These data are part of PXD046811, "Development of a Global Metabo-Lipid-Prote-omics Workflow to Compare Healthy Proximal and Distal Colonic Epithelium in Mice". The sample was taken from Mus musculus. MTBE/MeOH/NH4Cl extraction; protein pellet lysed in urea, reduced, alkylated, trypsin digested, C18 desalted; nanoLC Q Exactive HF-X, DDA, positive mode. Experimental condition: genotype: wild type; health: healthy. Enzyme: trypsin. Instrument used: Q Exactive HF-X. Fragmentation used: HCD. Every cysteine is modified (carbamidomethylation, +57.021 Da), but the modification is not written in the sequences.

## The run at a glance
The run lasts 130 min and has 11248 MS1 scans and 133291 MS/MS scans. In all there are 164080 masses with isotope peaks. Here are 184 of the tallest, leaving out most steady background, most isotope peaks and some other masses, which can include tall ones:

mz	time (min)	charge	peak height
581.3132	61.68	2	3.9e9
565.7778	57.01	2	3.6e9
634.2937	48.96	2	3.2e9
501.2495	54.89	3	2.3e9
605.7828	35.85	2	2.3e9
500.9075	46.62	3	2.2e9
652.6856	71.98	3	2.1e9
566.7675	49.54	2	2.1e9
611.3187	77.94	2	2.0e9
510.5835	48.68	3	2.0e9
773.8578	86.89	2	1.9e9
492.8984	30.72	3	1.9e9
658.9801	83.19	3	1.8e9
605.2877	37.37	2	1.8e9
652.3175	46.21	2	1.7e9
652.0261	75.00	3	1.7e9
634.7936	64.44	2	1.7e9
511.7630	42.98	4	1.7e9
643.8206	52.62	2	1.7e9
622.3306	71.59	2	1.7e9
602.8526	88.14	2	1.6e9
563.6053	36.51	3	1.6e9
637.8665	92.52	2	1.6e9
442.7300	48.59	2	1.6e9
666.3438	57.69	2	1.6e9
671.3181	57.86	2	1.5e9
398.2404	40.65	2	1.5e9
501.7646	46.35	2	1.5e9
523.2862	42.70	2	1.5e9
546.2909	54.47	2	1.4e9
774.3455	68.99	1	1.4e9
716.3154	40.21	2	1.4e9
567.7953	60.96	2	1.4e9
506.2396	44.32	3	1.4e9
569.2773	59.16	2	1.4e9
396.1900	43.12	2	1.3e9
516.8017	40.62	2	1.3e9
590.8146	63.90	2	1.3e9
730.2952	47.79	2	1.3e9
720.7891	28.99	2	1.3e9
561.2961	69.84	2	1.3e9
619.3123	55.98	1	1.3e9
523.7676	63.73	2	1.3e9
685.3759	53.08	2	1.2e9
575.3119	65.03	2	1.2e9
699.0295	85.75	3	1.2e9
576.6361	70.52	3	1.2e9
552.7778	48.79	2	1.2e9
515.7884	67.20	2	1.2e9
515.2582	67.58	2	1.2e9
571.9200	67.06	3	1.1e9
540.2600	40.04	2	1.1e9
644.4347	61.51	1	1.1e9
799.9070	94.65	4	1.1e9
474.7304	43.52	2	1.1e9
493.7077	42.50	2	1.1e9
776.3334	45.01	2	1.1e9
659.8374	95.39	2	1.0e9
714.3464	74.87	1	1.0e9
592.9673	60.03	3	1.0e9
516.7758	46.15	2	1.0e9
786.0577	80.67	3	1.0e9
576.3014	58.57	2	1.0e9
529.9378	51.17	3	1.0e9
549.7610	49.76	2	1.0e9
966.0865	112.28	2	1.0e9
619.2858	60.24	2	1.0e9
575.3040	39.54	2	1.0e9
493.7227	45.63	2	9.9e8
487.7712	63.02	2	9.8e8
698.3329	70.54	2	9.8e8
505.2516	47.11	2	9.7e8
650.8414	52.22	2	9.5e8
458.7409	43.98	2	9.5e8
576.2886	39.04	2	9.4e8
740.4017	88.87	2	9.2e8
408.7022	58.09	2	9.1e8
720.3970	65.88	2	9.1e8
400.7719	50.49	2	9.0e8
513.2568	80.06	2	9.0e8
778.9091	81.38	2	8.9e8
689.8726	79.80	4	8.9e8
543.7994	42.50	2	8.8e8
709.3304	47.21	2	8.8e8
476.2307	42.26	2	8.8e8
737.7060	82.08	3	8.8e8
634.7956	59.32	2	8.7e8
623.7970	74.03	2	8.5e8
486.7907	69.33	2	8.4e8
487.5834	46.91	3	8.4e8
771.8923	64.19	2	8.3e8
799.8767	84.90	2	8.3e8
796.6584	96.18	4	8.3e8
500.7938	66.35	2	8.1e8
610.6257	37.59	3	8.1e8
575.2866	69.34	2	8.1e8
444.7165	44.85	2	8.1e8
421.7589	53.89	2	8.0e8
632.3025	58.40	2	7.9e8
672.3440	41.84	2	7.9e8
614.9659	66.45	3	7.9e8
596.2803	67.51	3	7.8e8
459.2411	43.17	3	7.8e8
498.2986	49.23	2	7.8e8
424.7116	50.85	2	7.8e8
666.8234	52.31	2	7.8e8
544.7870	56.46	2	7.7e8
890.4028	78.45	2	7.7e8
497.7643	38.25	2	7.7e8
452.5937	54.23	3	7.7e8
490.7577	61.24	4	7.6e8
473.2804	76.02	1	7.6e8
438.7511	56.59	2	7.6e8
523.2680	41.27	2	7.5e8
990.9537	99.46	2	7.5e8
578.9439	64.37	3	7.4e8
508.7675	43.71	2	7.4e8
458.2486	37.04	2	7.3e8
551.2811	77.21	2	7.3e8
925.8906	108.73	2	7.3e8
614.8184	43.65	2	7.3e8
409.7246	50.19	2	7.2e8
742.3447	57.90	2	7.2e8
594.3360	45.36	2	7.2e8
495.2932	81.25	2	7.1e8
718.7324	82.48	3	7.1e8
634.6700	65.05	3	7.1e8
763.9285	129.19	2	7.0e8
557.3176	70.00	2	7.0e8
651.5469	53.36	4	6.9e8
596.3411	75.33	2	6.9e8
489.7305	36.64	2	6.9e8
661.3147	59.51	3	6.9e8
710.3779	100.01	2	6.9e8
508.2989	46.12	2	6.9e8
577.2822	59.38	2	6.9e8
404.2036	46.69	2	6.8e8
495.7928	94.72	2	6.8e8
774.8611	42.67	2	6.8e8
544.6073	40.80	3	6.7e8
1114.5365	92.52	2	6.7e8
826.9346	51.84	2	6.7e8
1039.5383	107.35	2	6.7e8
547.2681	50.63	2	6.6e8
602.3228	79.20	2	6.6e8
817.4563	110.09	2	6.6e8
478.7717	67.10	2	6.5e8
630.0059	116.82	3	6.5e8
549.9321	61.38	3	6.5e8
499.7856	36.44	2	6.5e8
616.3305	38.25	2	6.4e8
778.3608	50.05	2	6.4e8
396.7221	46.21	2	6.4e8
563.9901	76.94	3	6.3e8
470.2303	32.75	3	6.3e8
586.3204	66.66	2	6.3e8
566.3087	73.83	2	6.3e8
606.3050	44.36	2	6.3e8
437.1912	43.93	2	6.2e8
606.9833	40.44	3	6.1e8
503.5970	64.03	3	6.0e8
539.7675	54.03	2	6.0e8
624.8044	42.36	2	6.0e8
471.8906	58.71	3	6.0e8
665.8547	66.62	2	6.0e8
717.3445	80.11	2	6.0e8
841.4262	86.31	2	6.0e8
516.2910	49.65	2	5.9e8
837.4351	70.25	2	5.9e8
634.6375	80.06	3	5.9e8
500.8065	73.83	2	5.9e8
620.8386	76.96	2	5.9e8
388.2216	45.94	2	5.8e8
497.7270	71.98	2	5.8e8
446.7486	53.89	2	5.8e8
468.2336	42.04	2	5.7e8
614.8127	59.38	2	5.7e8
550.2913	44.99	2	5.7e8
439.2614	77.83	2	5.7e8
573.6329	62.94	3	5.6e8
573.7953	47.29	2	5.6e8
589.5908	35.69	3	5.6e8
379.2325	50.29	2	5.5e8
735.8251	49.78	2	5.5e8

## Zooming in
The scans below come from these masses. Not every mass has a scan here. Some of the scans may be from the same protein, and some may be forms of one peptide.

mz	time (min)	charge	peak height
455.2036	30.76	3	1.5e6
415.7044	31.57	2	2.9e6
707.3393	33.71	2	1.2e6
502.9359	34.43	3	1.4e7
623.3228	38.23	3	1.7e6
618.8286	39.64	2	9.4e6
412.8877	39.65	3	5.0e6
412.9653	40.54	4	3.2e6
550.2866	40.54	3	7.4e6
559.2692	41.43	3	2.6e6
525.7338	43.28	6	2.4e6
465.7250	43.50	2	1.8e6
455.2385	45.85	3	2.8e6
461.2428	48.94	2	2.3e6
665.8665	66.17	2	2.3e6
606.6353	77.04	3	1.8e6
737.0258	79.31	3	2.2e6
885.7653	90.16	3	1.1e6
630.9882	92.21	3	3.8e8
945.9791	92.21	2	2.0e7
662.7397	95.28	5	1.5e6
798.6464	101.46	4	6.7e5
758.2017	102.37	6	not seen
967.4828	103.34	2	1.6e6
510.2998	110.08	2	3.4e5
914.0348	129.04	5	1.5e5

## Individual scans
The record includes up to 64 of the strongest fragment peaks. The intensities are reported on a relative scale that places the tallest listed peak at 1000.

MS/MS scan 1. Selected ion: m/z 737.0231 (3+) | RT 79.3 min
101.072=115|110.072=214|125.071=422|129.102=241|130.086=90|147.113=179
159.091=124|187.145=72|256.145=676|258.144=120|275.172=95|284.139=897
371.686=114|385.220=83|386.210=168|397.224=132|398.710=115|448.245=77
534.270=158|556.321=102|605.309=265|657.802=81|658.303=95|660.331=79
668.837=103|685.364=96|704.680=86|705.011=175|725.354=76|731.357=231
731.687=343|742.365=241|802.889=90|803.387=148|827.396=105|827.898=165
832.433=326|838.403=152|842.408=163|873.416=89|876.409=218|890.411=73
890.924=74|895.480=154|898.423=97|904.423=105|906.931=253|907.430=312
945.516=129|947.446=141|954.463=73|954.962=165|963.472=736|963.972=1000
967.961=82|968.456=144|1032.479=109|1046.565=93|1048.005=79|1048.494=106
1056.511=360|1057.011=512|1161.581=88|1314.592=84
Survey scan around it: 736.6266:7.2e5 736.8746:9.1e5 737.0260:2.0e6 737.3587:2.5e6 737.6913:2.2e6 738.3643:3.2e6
Marked peaks:
147.113 → y1 +K
275.172 → y2 +Q
534.270 → y4 +MQ
605.309 → y5 +A
742.365 → y6 +H
371.686 → y6 2+
873.416 → y7 +M
1314.592 → y11
657.802 → y11 2+
842.408 → y14 2+ +NRV
906.931 → y15 2+ +E
963.472 → y16 2+ +L
1056.511 → y17 2+ +W
704.680 → y17 3+
284.139 → b2 +PW
397.224 → b3 +L
398.710 → b6 2+ +ENR
895.480 → b7 +V
448.245 → b7 2+
668.837 → b11 2+
802.889 → b13 2+ +MH
838.403 → b14 2+ +A
967.961 → b16 2+ +MQ
129.102 → y1-H2O
130.086 → y1-NH3
258.144 → y2-NH3
385.220 → y3-H2O
898.423 → y15-NH3 2+
954.463 → y16-H2O 2+
954.962 → y16-NH3 2+
1048.005 → y17-NH3 2+
660.331 → b11-NH3 2+
256.145 → a2
731.357 → p-NH3 3+
101.072 → immonium Q
110.072 → immonium H
159.091 → immonium W
658.303 → y11 2+ iso1
705.011 → y17 3+ iso1
731.687 → p-NH3 3+ iso1
803.387 → b13 2+ iso1
907.430 → y15 2+ iso1
963.972 → y16 2+ iso1
968.456 → b16 2+ iso1
1057.011 → y17 2+ iso1
Peptide: PWLENRVPENTMHAMQQK (confidence 99%)
Protein: Alpha-actinin-1 (Actn1, Q7TPR4)

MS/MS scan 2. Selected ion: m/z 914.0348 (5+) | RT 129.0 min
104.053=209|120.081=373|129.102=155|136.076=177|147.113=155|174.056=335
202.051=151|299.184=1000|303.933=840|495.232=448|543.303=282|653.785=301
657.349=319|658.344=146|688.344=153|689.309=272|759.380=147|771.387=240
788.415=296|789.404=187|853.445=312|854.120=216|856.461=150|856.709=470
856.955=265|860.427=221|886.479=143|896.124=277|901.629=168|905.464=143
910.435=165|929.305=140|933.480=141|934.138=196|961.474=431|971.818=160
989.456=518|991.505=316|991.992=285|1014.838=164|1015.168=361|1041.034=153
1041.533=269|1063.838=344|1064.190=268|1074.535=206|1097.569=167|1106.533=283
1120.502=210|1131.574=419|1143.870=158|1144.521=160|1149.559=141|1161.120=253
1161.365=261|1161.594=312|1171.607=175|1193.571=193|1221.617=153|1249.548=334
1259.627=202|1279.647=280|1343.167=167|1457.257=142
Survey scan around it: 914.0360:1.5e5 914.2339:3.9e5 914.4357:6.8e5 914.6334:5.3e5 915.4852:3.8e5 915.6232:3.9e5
Marked peaks:
147.113 → y1 +K
688.344 → y5
759.380 → y6 +A
860.427 → y7 +T
961.474 → y8 +T
1131.574 → y10 +GL
1259.627 → y11 +Q
991.505 → y17 2+
1041.034 → y18 2+ +V
1097.569 → y19 2+ +I
1221.617 → y21 2+ +TF
1343.167 → y23 2+ +QD
933.480 → y24 3+ +L
1457.257 → y25 2+ +D
971.818 → y25 3+
1014.838 → y26 3+ +E
1063.838 → y27 3+ +M(ox)
1106.533 → y29 3+ +GA
1149.559 → y30 3+ +E
299.184 → b3 +RAA
543.303 → b5 +PF
657.349 → b6 +N
771.387 → b7 +N
989.456 → b8 +W(diox)
495.232 → b8 2+
1120.502 → b9 +M
1249.548 → b10 +E
653.785 → b11 2+ +G
689.309 → b12 2+ +A
129.102 → y1-H2O
910.435 → p-H2O 5+
104.053 → immonium M
120.081 → immonium F
1015.168 → y26 3+ iso1
1041.533 → y18 2+ iso1
Peptide: RAAPFNNW(diox)MEGAM(ox)EDLQDTFIVHTIEEIQGLTTAHEQFK (confidence 90%)
Protein: Alpha-actinin-1 (Actn1, Q7TPR4)

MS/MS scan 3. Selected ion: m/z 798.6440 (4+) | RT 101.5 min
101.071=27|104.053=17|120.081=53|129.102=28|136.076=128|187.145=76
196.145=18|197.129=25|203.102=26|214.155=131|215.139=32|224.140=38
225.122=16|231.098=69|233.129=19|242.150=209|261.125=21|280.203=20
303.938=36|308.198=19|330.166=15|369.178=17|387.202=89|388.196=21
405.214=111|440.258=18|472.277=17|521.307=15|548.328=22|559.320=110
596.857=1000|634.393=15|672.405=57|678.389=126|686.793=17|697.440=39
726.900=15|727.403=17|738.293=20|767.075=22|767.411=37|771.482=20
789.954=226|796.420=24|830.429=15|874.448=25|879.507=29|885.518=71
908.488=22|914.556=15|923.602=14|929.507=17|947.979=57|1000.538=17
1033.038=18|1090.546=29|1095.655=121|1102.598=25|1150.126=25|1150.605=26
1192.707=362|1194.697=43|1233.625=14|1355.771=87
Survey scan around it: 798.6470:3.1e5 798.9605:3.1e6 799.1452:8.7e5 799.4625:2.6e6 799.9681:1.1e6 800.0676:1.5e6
Marked peaks:
879.507 → y7
440.258 → y7 2+
726.900 → y12 2+
767.075 → y20 3+
231.098 → b2 +TE
129.102 → y1-H2O
203.102 → a2
101.071 → immonium Q
104.053 → immonium M
120.081 → immonium F
727.403 → y12 2+ iso1
767.411 → y20 3+ iso1
Peptide: TEMGQQMSPSELSHPVPLSFEPVKNFFK (confidence 60%)
Protein: Tripartite motif-containing protein 14 (Trim14, Q8BVW3), if the peptide is right
Probably co-isolated: QIYPPINVLPSLSR, charge 2, m/z 798.96; its peaks: b2 242.150, b3 405.214, y5 559.320, y6 672.405, y8 885.518, y10 1095.655, y11 1192.707, y12 1355.771

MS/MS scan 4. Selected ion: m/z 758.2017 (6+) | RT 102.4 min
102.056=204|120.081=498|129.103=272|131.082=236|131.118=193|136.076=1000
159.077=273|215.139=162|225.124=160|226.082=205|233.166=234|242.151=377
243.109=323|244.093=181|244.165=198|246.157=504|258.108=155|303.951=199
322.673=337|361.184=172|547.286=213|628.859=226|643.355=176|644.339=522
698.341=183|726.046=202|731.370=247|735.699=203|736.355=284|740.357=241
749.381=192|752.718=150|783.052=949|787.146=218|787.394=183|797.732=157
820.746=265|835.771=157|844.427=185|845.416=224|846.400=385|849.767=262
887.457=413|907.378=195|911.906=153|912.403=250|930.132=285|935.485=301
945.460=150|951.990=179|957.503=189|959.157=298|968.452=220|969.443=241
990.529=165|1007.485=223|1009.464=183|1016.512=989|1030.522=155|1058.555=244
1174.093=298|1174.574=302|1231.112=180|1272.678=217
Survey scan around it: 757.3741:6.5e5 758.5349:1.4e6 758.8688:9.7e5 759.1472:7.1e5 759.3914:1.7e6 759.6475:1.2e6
Marked peaks:
246.157 → y2 +AR
361.184 → y3 +N(deam)
547.286 → y5 +SV
644.339 → y6 +P
322.673 → y6 2+
731.370 → y7 +S
846.400 → y8 +D
1009.464 → y9 +Y
735.699 → b19 3+
1174.093 → b21 2+ +AA
783.052 → b21 3+
820.746 → b22 3+ +I
844.427 → b23 3+ +A
930.132 → b25 3+ +QE
102.056 → immonium E
120.081 → immonium F
136.076 → immonium Y
Peptide: KHEAFESDLAAHQDRVEQIAAIAQELNELDYYDSPSVN(deam)AR (confidence 90%)
Protein: Alpha-actinin-1 (Actn1, Q7TPR4)

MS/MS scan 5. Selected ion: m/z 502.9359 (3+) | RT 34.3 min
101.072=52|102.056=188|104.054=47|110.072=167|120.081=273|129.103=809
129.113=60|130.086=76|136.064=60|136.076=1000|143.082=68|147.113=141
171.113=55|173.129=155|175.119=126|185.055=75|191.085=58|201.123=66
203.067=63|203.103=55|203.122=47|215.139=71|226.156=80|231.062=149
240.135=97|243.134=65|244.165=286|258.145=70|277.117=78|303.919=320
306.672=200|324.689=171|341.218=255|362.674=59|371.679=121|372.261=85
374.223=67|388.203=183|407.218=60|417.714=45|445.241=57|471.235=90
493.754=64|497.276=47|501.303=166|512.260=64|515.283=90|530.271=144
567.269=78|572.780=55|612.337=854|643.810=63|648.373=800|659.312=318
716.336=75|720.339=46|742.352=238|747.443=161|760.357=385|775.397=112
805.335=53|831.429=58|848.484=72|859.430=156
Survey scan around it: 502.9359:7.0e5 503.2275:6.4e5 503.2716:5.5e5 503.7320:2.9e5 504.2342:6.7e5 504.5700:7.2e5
Marked peaks:
147.113 → y1 +K
244.165 → y2 +P
372.261 → y3 +K
501.303 → y4 +E
648.373 → y5 +F
324.689 → y5 2+
747.443 → y6 +V
374.223 → y6 2+
848.484 → y7 +T
530.271 → b5
659.312 → b6 +E
760.357 → b7 +T
859.430 → b8 +V
129.103 → y1-H2O
130.086 → y1-NH3
226.156 → y2-H2O
512.260 → b5-H2O
742.352 → b7-H2O
371.679 → b7-H2O 2+
831.429 → a8
102.056 → immonium E
120.081 → immonium F
129.113 → immonium R
Peptide: NRTGTETVFEKPK (confidence 99%)
Protein: Musculoskeletal embryonic nuclear protein 1 (Mustn1, Q99JI1)
Probably co-isolated: DDYPSSPPK, charge 2, m/z 503.23; its peaks: b2 231.062, y3 341.218, y5 515.283, y6 612.337, y7 775.397

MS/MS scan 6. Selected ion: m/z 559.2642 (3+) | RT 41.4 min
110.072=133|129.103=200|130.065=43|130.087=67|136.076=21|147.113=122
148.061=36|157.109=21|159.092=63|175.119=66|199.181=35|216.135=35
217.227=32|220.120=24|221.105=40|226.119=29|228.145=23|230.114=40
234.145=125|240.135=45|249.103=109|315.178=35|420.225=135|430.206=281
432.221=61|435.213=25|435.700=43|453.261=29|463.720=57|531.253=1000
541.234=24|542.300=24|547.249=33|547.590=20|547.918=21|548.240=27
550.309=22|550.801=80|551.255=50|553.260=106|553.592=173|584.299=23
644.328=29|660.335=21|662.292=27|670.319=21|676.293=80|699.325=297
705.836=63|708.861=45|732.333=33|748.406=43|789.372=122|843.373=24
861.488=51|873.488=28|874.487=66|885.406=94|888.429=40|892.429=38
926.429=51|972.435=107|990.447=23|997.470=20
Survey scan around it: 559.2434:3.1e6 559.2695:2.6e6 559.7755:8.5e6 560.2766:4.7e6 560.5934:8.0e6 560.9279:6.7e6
Marked peaks:
175.119 → y1 +R
432.221 → y4 +AGE
547.249 → y5 +D
676.293 → y6 +E
789.372 → y7 +L
926.429 → y8 +H
463.720 → y8 2+
997.470 → y9 +A
670.319 → y12 2+ +DNI
705.836 → y13 2+ +A
157.109 → y1-H2O
662.292 → b6-NH3
435.700 → b8-NH3 2+
553.260 → p-H2O 3+
553.592 → p-NH3 3+
110.072 → immonium H
Peptide: QHADNIAHLEDAGER (confidence 99%)
Protein: Tripartite motif-containing protein 14 (Trim14, Q8BVW3)

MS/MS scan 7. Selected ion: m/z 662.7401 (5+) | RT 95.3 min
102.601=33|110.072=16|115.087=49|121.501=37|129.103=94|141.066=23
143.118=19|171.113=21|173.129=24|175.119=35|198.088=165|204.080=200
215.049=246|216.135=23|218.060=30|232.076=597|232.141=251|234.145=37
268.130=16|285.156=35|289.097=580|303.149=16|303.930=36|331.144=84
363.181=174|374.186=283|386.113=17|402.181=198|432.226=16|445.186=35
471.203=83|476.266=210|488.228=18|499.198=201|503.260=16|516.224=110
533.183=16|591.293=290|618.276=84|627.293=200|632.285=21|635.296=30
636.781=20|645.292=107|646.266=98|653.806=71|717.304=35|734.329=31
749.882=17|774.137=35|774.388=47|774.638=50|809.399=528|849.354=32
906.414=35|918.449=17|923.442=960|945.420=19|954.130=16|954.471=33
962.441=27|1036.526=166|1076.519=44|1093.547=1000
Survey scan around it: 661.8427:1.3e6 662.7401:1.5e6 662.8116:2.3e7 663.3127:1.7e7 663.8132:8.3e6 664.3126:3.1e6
Marked peaks: none made
Peptide: no peptide assigned

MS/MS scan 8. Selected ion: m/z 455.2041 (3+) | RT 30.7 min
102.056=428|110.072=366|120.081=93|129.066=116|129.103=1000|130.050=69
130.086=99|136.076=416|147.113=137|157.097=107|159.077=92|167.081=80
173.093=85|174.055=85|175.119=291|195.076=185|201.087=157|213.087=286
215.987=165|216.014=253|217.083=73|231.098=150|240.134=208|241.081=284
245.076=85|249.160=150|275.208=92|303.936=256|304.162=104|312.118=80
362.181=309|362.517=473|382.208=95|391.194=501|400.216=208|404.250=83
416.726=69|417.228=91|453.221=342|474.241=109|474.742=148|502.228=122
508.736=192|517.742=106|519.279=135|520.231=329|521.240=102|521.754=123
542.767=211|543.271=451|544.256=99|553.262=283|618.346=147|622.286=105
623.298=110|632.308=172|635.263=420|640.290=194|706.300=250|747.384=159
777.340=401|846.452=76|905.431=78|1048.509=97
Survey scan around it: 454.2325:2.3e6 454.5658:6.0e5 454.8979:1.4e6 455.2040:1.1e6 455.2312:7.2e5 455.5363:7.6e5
Marked peaks:
175.119 → y1 +R
304.162 → y2 +E
391.194 → y3 +S
635.263 → y5 +DE
706.300 → y6 +A
777.340 → y7 +A
905.431 → y8 +K
453.221 → y8 2+
517.742 → y9 2+ +E
553.262 → y10 2+ +A
502.228 → y4-H2O
508.736 → y9-H2O 2+
544.256 → y10-H2O 2+
241.081 → b2-H2O
312.118 → b3-H2O
640.290 → b6-H2O
102.056 → a1
231.098 → a2
Peptide: EEAEKAADESER (confidence 99%)
Protein: Tropomyosin alpha-1 chain (Tpm1, P58771) (or a close relative)

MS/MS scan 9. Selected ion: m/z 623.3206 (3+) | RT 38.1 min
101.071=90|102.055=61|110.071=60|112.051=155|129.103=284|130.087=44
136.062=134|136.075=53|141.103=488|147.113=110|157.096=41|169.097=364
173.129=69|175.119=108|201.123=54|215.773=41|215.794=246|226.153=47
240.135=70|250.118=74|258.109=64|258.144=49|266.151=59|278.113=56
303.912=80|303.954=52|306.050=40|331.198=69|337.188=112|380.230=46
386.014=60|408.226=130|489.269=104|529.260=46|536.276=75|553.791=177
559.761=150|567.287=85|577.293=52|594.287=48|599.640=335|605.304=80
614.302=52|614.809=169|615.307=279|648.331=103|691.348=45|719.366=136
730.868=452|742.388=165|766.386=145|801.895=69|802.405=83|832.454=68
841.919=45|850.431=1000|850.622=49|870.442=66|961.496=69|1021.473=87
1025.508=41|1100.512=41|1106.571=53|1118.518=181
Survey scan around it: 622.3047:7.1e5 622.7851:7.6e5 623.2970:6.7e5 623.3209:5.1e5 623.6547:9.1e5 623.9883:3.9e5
Marked peaks:
175.119 → y1 +R
489.269 → y10 2+
1106.571 → y11 +E
553.791 → y11 2+
730.868 → y15 2+
766.386 → y16 2+ +A
850.431 → y18 2+ +PA
567.287 → y18 3+
599.640 → y19 3+ +P
169.097 → b2 +AP
266.151 → b3 +P
337.188 → b4 +A
408.226 → b5 +A
841.919 → y18-NH3 2+
141.103 → a2
380.230 → a5
240.135 → PAA internal
258.109 → AAD internal
102.055 → immonium E
Peptide: APPAAPAADEPGSPGGPPRR (confidence 90%)
Protein: Isoform 2 of NHS-like protein 3 (Nhsl3, A2A7S8-2)

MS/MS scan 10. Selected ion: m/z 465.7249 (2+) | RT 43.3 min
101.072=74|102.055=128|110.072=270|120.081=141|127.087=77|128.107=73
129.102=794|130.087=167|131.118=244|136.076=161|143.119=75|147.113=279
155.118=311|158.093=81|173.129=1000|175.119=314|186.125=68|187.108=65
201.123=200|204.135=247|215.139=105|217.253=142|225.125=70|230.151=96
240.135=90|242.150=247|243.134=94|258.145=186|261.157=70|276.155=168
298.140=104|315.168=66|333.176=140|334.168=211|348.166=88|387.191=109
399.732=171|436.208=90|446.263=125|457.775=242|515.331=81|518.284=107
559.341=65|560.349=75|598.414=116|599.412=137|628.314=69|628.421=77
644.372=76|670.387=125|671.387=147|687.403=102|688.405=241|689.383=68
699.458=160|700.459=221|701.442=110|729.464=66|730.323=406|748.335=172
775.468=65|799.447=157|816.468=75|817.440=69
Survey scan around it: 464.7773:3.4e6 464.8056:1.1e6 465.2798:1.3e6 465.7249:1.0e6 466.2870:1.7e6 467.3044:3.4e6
Marked peaks:
147.113 → y1 +K
276.155 → y2 +E
518.284 → y4 +LE
730.323 → y6 +D(-h2o)D
201.123 → b2 +SI
298.140 → b3 +D(-h2o)
129.102 → y1-H2O
130.087 → y1-NH3
258.145 → y2-H2O
387.191 → y3-H2O
173.129 → a2
102.055 → immonium E
Peptide: SID(-h2o)DLEEK (confidence 60%); or SIDD(-h2o)LEEK (confidence 25%)
Protein: a variant or close relative of Tropomyosin alpha-1 chain (Tpm1, P58771)

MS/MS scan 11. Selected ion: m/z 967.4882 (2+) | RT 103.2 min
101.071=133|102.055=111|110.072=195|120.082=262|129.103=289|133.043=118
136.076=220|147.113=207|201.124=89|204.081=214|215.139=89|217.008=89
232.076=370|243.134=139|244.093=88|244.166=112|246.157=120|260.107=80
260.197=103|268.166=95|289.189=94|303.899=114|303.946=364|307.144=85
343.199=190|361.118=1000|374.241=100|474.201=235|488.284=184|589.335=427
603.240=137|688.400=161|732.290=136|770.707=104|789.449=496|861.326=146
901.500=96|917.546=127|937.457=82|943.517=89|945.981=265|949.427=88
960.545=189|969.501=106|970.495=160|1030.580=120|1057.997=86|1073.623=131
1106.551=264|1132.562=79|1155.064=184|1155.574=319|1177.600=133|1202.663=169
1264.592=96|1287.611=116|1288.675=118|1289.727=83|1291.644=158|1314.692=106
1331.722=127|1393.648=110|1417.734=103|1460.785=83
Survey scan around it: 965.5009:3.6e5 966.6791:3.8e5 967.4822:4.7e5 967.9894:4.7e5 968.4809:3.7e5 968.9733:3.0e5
Marked peaks:
147.113 → y1 +K
260.197 → y2 +L
374.241 → y3 +N
488.284 → y4 +N
589.335 → y5 +T
688.400 → y6 +V
789.449 → y7 +T
960.545 → y8 +K(carb)
1073.623 → y9 +L
1202.663 → y10 +E
1331.722 → y11 +E
1460.785 → y12 +E
232.076 → b2 +CA
361.118 → b3 +E
474.201 → b4 +L
603.240 → b5 +E
732.290 → b6 +E
861.326 → b7 +E
129.103 → y1-H2O
943.517 → y8-NH3
1314.692 → y11-NH3
133.043 → a1
204.081 → a2
201.124 → TV internal
215.139 → EL-CO internal
243.134 → EL internal
102.055 → immonium E
Peptide: CAELEEELK(carb)TVTNNLK (confidence 90%)
Protein: Tropomyosin alpha-1 chain (Tpm1, P58771)

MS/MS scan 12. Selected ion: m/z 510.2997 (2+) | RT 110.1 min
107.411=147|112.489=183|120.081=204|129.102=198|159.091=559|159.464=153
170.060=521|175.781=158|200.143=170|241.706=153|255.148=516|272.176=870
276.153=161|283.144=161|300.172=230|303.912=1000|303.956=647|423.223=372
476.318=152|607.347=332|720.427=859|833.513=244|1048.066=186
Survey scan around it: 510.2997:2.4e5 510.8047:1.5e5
Marked peaks:
276.153 → y2 +EK
423.223 → y3 +F
607.347 → y5 +AL
720.427 → y6 +L
833.513 → y7 +L
300.172 → b2 +WL
129.102 → y1-H2O
272.176 → a2
120.081 → immonium F
159.091 → immonium W
Peptide: WLLALFEK (confidence 99%)
Protein: 24-hydroxycholesterol 7-alpha-hydroxylase (Cyp39a1, Q9JKJ9)

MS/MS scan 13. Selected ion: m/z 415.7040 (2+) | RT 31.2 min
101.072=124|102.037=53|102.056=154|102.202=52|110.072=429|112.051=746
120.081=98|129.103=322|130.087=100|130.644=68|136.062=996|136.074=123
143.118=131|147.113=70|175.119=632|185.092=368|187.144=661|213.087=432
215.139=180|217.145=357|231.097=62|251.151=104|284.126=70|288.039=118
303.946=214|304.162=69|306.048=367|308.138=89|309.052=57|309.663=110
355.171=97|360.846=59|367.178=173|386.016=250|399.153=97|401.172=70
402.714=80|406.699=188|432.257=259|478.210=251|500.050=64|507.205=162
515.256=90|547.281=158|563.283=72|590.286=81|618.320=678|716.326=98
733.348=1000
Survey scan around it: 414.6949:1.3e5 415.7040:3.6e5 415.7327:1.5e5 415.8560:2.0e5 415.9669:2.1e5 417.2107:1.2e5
Marked peaks:
175.119 → y1 +R
304.162 → y2 +E
432.257 → y3 +K
547.281 → y4 +D
618.320 → y5 +A
309.663 → y5 2+
733.348 → y6 +D
367.178 → y6 2+
213.087 → b2 +PD
284.126 → b3 +A
399.153 → b4 +D
716.326 → y6-NH3
185.092 → a2
406.699 → p-H2O 2+
102.056 → immonium E
Peptide: PDADKER (confidence 99%)
Protein: Alpha-actinin-1 (Actn1, Q7TPR4)

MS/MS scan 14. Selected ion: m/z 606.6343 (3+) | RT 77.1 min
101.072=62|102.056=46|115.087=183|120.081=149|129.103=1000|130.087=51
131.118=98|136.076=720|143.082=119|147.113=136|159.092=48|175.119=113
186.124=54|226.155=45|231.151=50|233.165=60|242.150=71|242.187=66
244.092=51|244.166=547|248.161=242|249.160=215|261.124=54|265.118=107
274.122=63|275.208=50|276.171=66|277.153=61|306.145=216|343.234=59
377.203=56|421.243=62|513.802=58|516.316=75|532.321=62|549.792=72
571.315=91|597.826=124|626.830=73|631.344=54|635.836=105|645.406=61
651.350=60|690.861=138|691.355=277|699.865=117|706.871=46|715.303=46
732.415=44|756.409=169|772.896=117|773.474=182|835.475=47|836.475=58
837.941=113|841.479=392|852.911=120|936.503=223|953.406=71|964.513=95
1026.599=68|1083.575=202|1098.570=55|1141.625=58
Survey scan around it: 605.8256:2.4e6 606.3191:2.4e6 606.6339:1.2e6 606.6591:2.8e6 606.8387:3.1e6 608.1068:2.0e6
Marked peaks:
175.119 → y1 +R
532.321 → y4 +TQK
645.406 → y5 +L
651.350 → y11 2+
772.896 → y13 2+ +DQ
852.911 → y14 2+ +C
274.122 → b2 +IC
706.871 → y12-NH3 2+
101.072 → immonium Q
159.092 → immonium W
Peptide: ICDQWDNLGALTQKR (confidence 90%)
Protein: Alpha-actinin-1 (Actn1, Q7TPR4)
Probably co-isolated: KFGFEIIETK, charge 2, m/z 606.34; its peaks: y1 147.113, y2 248.161, b2 276.171, y3 377.203, y6 732.415, b7 835.475, y8 936.503, b8 964.513, y9 1083.575

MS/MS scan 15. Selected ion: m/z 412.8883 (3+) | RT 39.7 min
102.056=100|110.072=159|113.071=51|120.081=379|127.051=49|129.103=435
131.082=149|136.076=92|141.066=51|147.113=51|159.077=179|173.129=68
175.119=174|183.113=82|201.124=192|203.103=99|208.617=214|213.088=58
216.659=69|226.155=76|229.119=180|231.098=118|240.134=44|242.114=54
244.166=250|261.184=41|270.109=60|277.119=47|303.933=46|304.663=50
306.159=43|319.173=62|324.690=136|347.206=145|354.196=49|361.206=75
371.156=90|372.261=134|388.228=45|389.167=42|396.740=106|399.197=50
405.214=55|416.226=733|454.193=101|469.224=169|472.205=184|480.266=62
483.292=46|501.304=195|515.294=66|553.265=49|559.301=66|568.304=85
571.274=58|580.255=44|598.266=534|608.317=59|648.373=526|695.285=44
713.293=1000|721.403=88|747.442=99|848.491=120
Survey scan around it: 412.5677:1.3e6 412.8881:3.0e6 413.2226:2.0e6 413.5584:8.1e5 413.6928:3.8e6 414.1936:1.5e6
Relative to scan 5, the neutral mass is about 270.14 Da lighter. Shared peaks include scan 5's y1, y2, y3, y4, y5, y5 2+, y6 and y7. Moved by the same mass: that scan's b6 to 389.167 (b4 here).
Marked peaks:
147.113 → y1 +K
244.166 → y2 +P
372.261 → y3 +K
501.304 → y4 +E
648.373 → y5 +F
324.690 → y5 2+
747.442 → y6 +V
848.491 → y7 +T
568.304 → y10 2+ +GTE
159.077 → b2 +TG
389.167 → b4 +TE
129.103 → y1-H2O
226.155 → y2-H2O
483.292 → y4-H2O
480.266 → y8-H2O 2+
559.301 → y10-H2O 2+
141.066 → b2-H2O
242.114 → b3-H2O
371.156 → b4-H2O
472.205 → b5-H2O
571.274 → b6-H2O
131.082 → a2
173.129 → TV-CO internal
183.113 → TV-H2O internal
201.124 → TV internal
203.103 → TE-CO internal
213.088 → TE-H2O internal
231.098 → TE internal
277.119 → FE internal
405.214 → FEK internal
102.056 → immonium E
120.081 → immonium F
Peptide: TGTETVFEKPK (confidence 99%)
Protein: Musculoskeletal embryonic nuclear protein 1 (Mustn1, Q99JI1)

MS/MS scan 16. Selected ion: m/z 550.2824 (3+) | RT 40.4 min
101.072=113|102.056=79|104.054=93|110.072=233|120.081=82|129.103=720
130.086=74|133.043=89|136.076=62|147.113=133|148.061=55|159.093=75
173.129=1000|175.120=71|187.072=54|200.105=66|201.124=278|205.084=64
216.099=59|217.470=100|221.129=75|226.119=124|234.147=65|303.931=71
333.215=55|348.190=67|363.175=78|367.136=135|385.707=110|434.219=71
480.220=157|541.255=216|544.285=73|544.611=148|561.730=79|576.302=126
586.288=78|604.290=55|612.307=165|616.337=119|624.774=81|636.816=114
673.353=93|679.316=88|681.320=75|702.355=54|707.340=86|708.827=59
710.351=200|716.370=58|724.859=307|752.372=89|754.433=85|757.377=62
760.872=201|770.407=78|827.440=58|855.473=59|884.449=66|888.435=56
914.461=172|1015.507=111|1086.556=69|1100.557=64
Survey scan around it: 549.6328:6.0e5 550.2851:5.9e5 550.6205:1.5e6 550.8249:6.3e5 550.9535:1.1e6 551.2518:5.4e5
Marked peaks:
147.113 → y1 +K
754.433 → y6
914.461 → y7 +C
1100.557 → y8 +W
586.288 → y9 2+ +A
636.816 → y10 2+ +T
710.351 → y11 2+ +F
760.872 → y12 2+ +T
129.103 → y1-H2O
130.086 → y1-NH3
752.372 → y12-NH3 2+
544.285 → p-H2O 3+
544.611 → p-NH3 3+
110.072 → immonium H
120.081 → immonium F
133.043 → immonium C(cam)
159.093 → immonium W
Peptide: KTFTAWCNSHLRK (confidence 99%)
Protein: Alpha-actinin-1 (Actn1, Q7TPR4) (or a close relative)

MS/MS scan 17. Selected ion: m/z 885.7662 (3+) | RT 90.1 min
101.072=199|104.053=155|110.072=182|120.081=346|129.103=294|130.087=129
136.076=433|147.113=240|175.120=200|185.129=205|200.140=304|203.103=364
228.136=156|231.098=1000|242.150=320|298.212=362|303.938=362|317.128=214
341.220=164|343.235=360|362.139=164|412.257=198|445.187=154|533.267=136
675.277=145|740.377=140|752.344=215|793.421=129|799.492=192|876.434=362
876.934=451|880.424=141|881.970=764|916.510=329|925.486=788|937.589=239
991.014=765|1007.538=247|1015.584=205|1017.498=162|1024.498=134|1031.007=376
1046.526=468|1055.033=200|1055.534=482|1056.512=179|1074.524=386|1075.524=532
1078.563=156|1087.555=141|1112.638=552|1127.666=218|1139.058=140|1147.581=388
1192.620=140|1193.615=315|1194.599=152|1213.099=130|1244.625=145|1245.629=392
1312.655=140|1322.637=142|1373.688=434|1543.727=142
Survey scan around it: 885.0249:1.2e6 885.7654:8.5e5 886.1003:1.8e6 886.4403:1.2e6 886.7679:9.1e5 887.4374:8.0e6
Marked peaks:
147.113 → y1 +K
343.235 → y3 +PV
916.510 → y8
1015.584 → y9 +V
1112.638 → y10 +P
881.970 → y16 2+
925.486 → y17 2+ +S
991.014 → y18 2+ +M
1055.033 → y19 2+ +Q
1147.581 → y21 2+ +GQ
1213.099 → y22 2+ +M
231.098 → b2 +TE
362.139 → b3 +M
675.277 → b6 +GQQ
129.103 → y1-H2O
130.087 → y1-NH3
1046.526 → y19-NH3 2+
1139.058 → y21-NH3 2+
203.103 → a2
317.128 → MGQ internal
445.187 → MGQQ internal
101.072 → immonium Q
104.053 → immonium M
110.072 → immonium H
120.081 → immonium F
1055.534 → y19 2+ iso1
Peptide: TEMGQQMSPSELSHPVPLSFEPVK (confidence 90%)
Protein: Tripartite motif-containing protein 14 (Trim14, Q8BVW3)

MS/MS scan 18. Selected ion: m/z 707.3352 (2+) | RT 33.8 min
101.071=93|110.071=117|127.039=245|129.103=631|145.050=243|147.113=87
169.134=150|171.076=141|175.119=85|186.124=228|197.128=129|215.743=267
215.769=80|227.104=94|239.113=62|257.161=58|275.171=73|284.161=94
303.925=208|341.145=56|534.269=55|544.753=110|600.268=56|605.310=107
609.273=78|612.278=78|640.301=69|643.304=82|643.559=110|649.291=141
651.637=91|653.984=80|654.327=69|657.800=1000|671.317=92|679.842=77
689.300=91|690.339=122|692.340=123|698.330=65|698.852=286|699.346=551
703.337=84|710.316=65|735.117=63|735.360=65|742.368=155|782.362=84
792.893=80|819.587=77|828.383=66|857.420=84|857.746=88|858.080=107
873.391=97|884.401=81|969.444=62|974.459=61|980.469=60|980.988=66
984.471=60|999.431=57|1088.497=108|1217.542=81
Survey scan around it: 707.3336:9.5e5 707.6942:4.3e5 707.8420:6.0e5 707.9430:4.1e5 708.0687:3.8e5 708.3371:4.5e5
Compared with scan 1, the neutral mass is about 795.39 Da lighter. Shared peaks include that scan's y1, y2, y4, y5, y6 and y11 2+.
Marked peaks:
147.113 → y1 +K
275.171 → y2 +Q
534.269 → y4 +MQ
605.310 → y5 +A
742.368 → y6 +H
974.459 → y8 +TM
1088.497 → y9 +N
544.753 → y9 2+
1217.542 → y10 +E
609.273 → y10 2+
657.800 → y11 2+ +P
197.128 → b2 +VP
129.103 → y1-H2O
257.161 → y2-H2O
600.268 → y10-H2O 2+
649.291 → y11-NH3 2+
169.134 → a2
698.330 → p-H2O 2+
341.145 → PEN internal
101.071 → immonium Q
110.071 → immonium H
Peptide: VPENTMHAMQQK (confidence 99%)
Protein: Alpha-actinin-1 (Actn1, Q7TPR4)

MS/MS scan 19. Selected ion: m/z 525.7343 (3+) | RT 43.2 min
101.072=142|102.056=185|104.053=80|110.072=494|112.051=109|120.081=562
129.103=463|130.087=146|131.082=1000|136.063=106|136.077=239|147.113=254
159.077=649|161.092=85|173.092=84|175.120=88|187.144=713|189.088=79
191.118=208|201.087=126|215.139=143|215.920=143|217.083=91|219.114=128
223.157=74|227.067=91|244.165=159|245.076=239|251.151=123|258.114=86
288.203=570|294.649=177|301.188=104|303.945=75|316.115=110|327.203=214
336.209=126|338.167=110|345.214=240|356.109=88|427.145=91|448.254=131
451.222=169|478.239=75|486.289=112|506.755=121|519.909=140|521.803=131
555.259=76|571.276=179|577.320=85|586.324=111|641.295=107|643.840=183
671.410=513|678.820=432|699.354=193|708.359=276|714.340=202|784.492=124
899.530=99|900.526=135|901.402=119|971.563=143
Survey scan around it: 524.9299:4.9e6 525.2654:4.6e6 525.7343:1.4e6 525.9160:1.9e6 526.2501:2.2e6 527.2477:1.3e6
Marked peaks: none made
Peptide: no peptide assigned

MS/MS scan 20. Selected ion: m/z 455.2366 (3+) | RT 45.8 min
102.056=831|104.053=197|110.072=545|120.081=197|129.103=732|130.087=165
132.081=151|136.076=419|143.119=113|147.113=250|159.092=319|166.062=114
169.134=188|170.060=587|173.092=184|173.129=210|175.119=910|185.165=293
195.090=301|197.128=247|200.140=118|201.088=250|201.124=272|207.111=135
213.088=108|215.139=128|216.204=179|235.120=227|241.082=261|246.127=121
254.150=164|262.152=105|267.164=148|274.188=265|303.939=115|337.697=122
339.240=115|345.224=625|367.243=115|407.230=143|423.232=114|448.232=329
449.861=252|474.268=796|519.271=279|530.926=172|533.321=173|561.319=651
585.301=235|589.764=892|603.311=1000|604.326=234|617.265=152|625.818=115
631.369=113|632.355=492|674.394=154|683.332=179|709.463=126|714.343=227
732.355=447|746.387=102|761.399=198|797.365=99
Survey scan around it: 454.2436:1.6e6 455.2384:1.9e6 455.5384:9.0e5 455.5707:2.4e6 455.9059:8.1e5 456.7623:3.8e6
Marked peaks:
175.119 → y1 +R
274.188 → y2 +V
345.224 → y3 +A
474.268 → y4 +E
603.311 → y5 +E
732.355 → y6 +E
195.090 → b2 +GH
448.232 → b5 +PVG
561.319 → b6 +L
632.355 → b7 +A
761.399 → b8 +E
714.343 → y6-H2O
533.321 → a6
254.150 → PVG internal
102.056 → immonium E
110.072 → immonium H
Peptide: GHPVGLAEEEAVR (confidence 99%)
Protein: Tripartite motif-containing protein 14 (Trim14, Q8BVW3)

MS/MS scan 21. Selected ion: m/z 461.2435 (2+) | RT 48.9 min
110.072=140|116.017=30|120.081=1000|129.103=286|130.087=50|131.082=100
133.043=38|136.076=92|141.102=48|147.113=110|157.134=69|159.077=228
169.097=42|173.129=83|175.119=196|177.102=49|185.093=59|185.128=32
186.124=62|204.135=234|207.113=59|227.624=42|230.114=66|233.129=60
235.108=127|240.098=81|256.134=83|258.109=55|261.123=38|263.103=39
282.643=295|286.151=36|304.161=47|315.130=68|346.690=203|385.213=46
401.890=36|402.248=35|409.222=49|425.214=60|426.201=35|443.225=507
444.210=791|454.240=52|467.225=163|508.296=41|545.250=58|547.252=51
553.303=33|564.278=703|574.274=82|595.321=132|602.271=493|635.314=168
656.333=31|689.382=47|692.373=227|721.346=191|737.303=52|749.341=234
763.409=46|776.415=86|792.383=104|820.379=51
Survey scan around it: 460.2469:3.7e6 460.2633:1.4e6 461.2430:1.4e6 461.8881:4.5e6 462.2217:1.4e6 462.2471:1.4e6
Marked peaks:
175.119 → y1 +R
409.222 → y3 +FS
595.321 → y5 +SV
692.373 → y6 +P
346.690 → y6 2+
763.409 → y7 +A
159.077 → b2 +SA
230.114 → b3 +A
131.082 → a2
120.081 → immonium F
Peptide: SAAPSVFSR (confidence 99%)
Protein: Musculoskeletal embryonic nuclear protein 1 (Mustn1, Q99JI1)

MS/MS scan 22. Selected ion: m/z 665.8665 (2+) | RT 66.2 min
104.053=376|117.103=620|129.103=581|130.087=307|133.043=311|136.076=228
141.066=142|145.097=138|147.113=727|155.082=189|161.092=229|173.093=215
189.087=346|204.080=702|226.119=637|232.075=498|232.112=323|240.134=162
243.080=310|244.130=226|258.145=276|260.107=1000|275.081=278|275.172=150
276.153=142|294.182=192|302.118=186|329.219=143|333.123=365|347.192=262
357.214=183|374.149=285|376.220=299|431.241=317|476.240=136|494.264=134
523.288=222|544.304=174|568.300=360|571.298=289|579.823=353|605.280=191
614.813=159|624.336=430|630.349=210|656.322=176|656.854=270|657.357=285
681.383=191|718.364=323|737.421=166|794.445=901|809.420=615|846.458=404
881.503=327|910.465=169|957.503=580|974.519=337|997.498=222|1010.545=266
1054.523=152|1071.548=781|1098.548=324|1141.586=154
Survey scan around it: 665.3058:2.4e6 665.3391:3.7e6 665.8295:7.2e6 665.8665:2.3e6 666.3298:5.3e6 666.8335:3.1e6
Marked peaks:
147.113 → y1 +K
276.153 → y2 +E
347.192 → y3 +A
476.240 → y4 +E
605.280 → y5 +E
718.364 → y6 +L
846.458 → y7 +K
974.519 → y8 +Q
544.304 → y9 2+ +L
579.823 → y10 2+ +A
630.349 → y11 2+ +T
173.093 → b2 +AT
244.130 → b3 +A
357.214 → b4 +L
129.103 → y1-H2O
130.087 → y1-NH3
258.145 → y2-H2O
155.082 → b2-H2O
226.119 → b3-H2O
145.097 → a2
329.219 → a4
657.357 → p-NH3 2+
Peptide: ATALQKLEEAEK (confidence 99%)
Protein: Tropomyosin alpha-1 chain (Tpm1, P58771) (or a close relative)

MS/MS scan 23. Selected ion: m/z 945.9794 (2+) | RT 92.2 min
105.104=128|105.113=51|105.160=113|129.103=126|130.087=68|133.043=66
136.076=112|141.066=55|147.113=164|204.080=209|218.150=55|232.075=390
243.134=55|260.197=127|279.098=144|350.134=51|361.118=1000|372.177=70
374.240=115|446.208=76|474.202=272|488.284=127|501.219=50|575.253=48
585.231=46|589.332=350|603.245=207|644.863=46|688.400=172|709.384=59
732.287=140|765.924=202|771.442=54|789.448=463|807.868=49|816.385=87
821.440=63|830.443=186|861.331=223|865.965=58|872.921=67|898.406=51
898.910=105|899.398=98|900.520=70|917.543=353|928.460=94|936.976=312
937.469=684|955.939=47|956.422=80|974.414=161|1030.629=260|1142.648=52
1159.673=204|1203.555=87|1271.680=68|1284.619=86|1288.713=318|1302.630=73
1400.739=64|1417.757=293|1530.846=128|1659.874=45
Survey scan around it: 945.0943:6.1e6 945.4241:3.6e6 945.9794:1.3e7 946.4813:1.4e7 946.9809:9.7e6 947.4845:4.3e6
Against scan 11, this peptide measures about 43.02 Da lighter. Shared peaks include that scan's b7, y1, y2, y3, y4, y5, y6 and y7. Shifted by that mass: scan 11's y8 to 917.543, y9 to 1030.629, y11 to 1288.713, y12 to 1417.757.
Marked peaks:
147.113 → y1 +K
260.197 → y2 +L
374.240 → y3 +N
488.284 → y4 +N
589.332 → y5 +T
688.400 → y6 +V
789.448 → y7 +T
917.543 → y8 +K
1030.629 → y9 +L
1159.673 → y10 +E
1288.713 → y11 +E
644.863 → y11 2+
1417.757 → y12 +E
709.384 → y12 2+
1530.846 → y13 +L
765.924 → y13 2+
1659.874 → y14 +E
830.443 → y14 2+
865.965 → y15 2+ +A
232.075 → b2 +CA
361.118 → b3 +E
474.202 → b4 +L
603.245 → b5 +E
732.287 → b6 +E
861.331 → b7 +E
974.414 → b8 +L
1203.555 → b10 +KT
1302.630 → b11 +V
816.385 → b14 2+ +TNN
872.921 → b15 2+ +L
129.103 → y1-H2O
130.087 → y1-NH3
771.442 → y7-H2O
900.520 → y8-NH3
1142.648 → y10-NH3
1271.680 → y11-NH3
1400.739 → y12-NH3
821.440 → y14-H2O 2+
585.231 → b5-H2O
1284.619 → b11-H2O
807.868 → b14-NH3 2+
133.043 → a1
204.080 → a2
446.208 → a4
575.253 → a5
936.976 → p-H2O 2+
937.469 → p-NH3 2+
243.134 → EL internal
372.177 → ELE internal
501.219 → ELEE internal
Peptide: CAELEEELKTVTNNLK (confidence 99%)
Protein: Tropomyosin alpha-1 chain (Tpm1, P58771)

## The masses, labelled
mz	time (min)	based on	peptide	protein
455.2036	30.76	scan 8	EEAEKAADESER	Tpm1 (or a close relative)
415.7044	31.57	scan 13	PDADKER	Actn1
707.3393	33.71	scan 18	VPENTMHAMQQK	Actn1
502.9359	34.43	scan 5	NRTGTETVFEKPK	Mustn1
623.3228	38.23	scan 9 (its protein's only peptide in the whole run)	APPAAPAADEPGSPGGPPRR	Nhsl3 (rests on one peptide)
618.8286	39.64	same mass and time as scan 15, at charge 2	TGTETVFEKPK	Mustn1
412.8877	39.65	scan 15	TGTETVFEKPK	Mustn1
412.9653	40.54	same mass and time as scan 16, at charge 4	KTFTAWCNSHLRK	Actn1 (or a close relative)
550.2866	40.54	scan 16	KTFTAWCNSHLRK	Actn1 (or a close relative)
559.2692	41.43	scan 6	QHADNIAHLEDAGER	Trim14
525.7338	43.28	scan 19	unknown	-
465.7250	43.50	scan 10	SID(-h2o)DLEEK (site uncertain)	a variant or close relative of Tpm1
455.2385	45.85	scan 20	GHPVGLAEEEAVR	Trim14
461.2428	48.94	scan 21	SAAPSVFSR	Mustn1
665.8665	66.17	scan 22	ATALQKLEEAEK	Tpm1 (or a close relative)
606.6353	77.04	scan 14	ICDQWDNLGALTQKR	Actn1
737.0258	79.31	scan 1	PWLENRVPENTMHAMQQK	Actn1
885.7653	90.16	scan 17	TEMGQQMSPSELSHPVPLSFEPVK	Trim14
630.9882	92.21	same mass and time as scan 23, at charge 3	CAELEEELKTVTNNLK	Tpm1
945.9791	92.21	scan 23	CAELEEELKTVTNNLK	Tpm1
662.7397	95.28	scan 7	unknown	-
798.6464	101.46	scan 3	TEMGQQMSPSELSHPVPLSFEPVKNFFK (uncertain)	Trim14, if the peptide is right
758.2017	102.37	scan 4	KHEAFESDLAAHQDRVEQIAAIAQELNELDYYDSPSVN(deam)AR	Actn1
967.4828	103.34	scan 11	CAELEEELK(carb)TVTNNLK	Tpm1
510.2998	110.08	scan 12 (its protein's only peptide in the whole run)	WLLALFEK	Cyp39a1 (rests on one peptide)
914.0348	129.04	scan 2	RAAPFNNW(diox)MEGAM(ox)EDLQDTFIVHTIEEIQGLTTAHEQFK	Actn1

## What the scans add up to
- Scans 1, 2, 4, 13, 14, 16 and 18: 7 peptides of Alpha-actinin-1 (Actn1, Q7TPR4). These scans cover residues 35-47, 295-312, 436-475, 479-493, 517-555 and 559-565 of its 892 residues. 1 of the peptides could also come from a close relative.
- Scans 5, 15 and 21: 3 peptides of Musculoskeletal embryonic nuclear protein 1 (Mustn1, Q99JI1). These scans cover residues 52-73 of its 82 residues.
- Scans 6, 17 and 20: 3 peptides of Tripartite motif-containing protein 14 (Trim14, Q8BVW3). These scans cover residues 53-65, 83-97 and 184-207 of its 440 residues. Scan 3 may belong here too.
- Scans 8, 10, 11, 22 and 23: 4 peptides of Tropomyosin alpha-1 chain (Tpm1, P58771) or of its close relatives.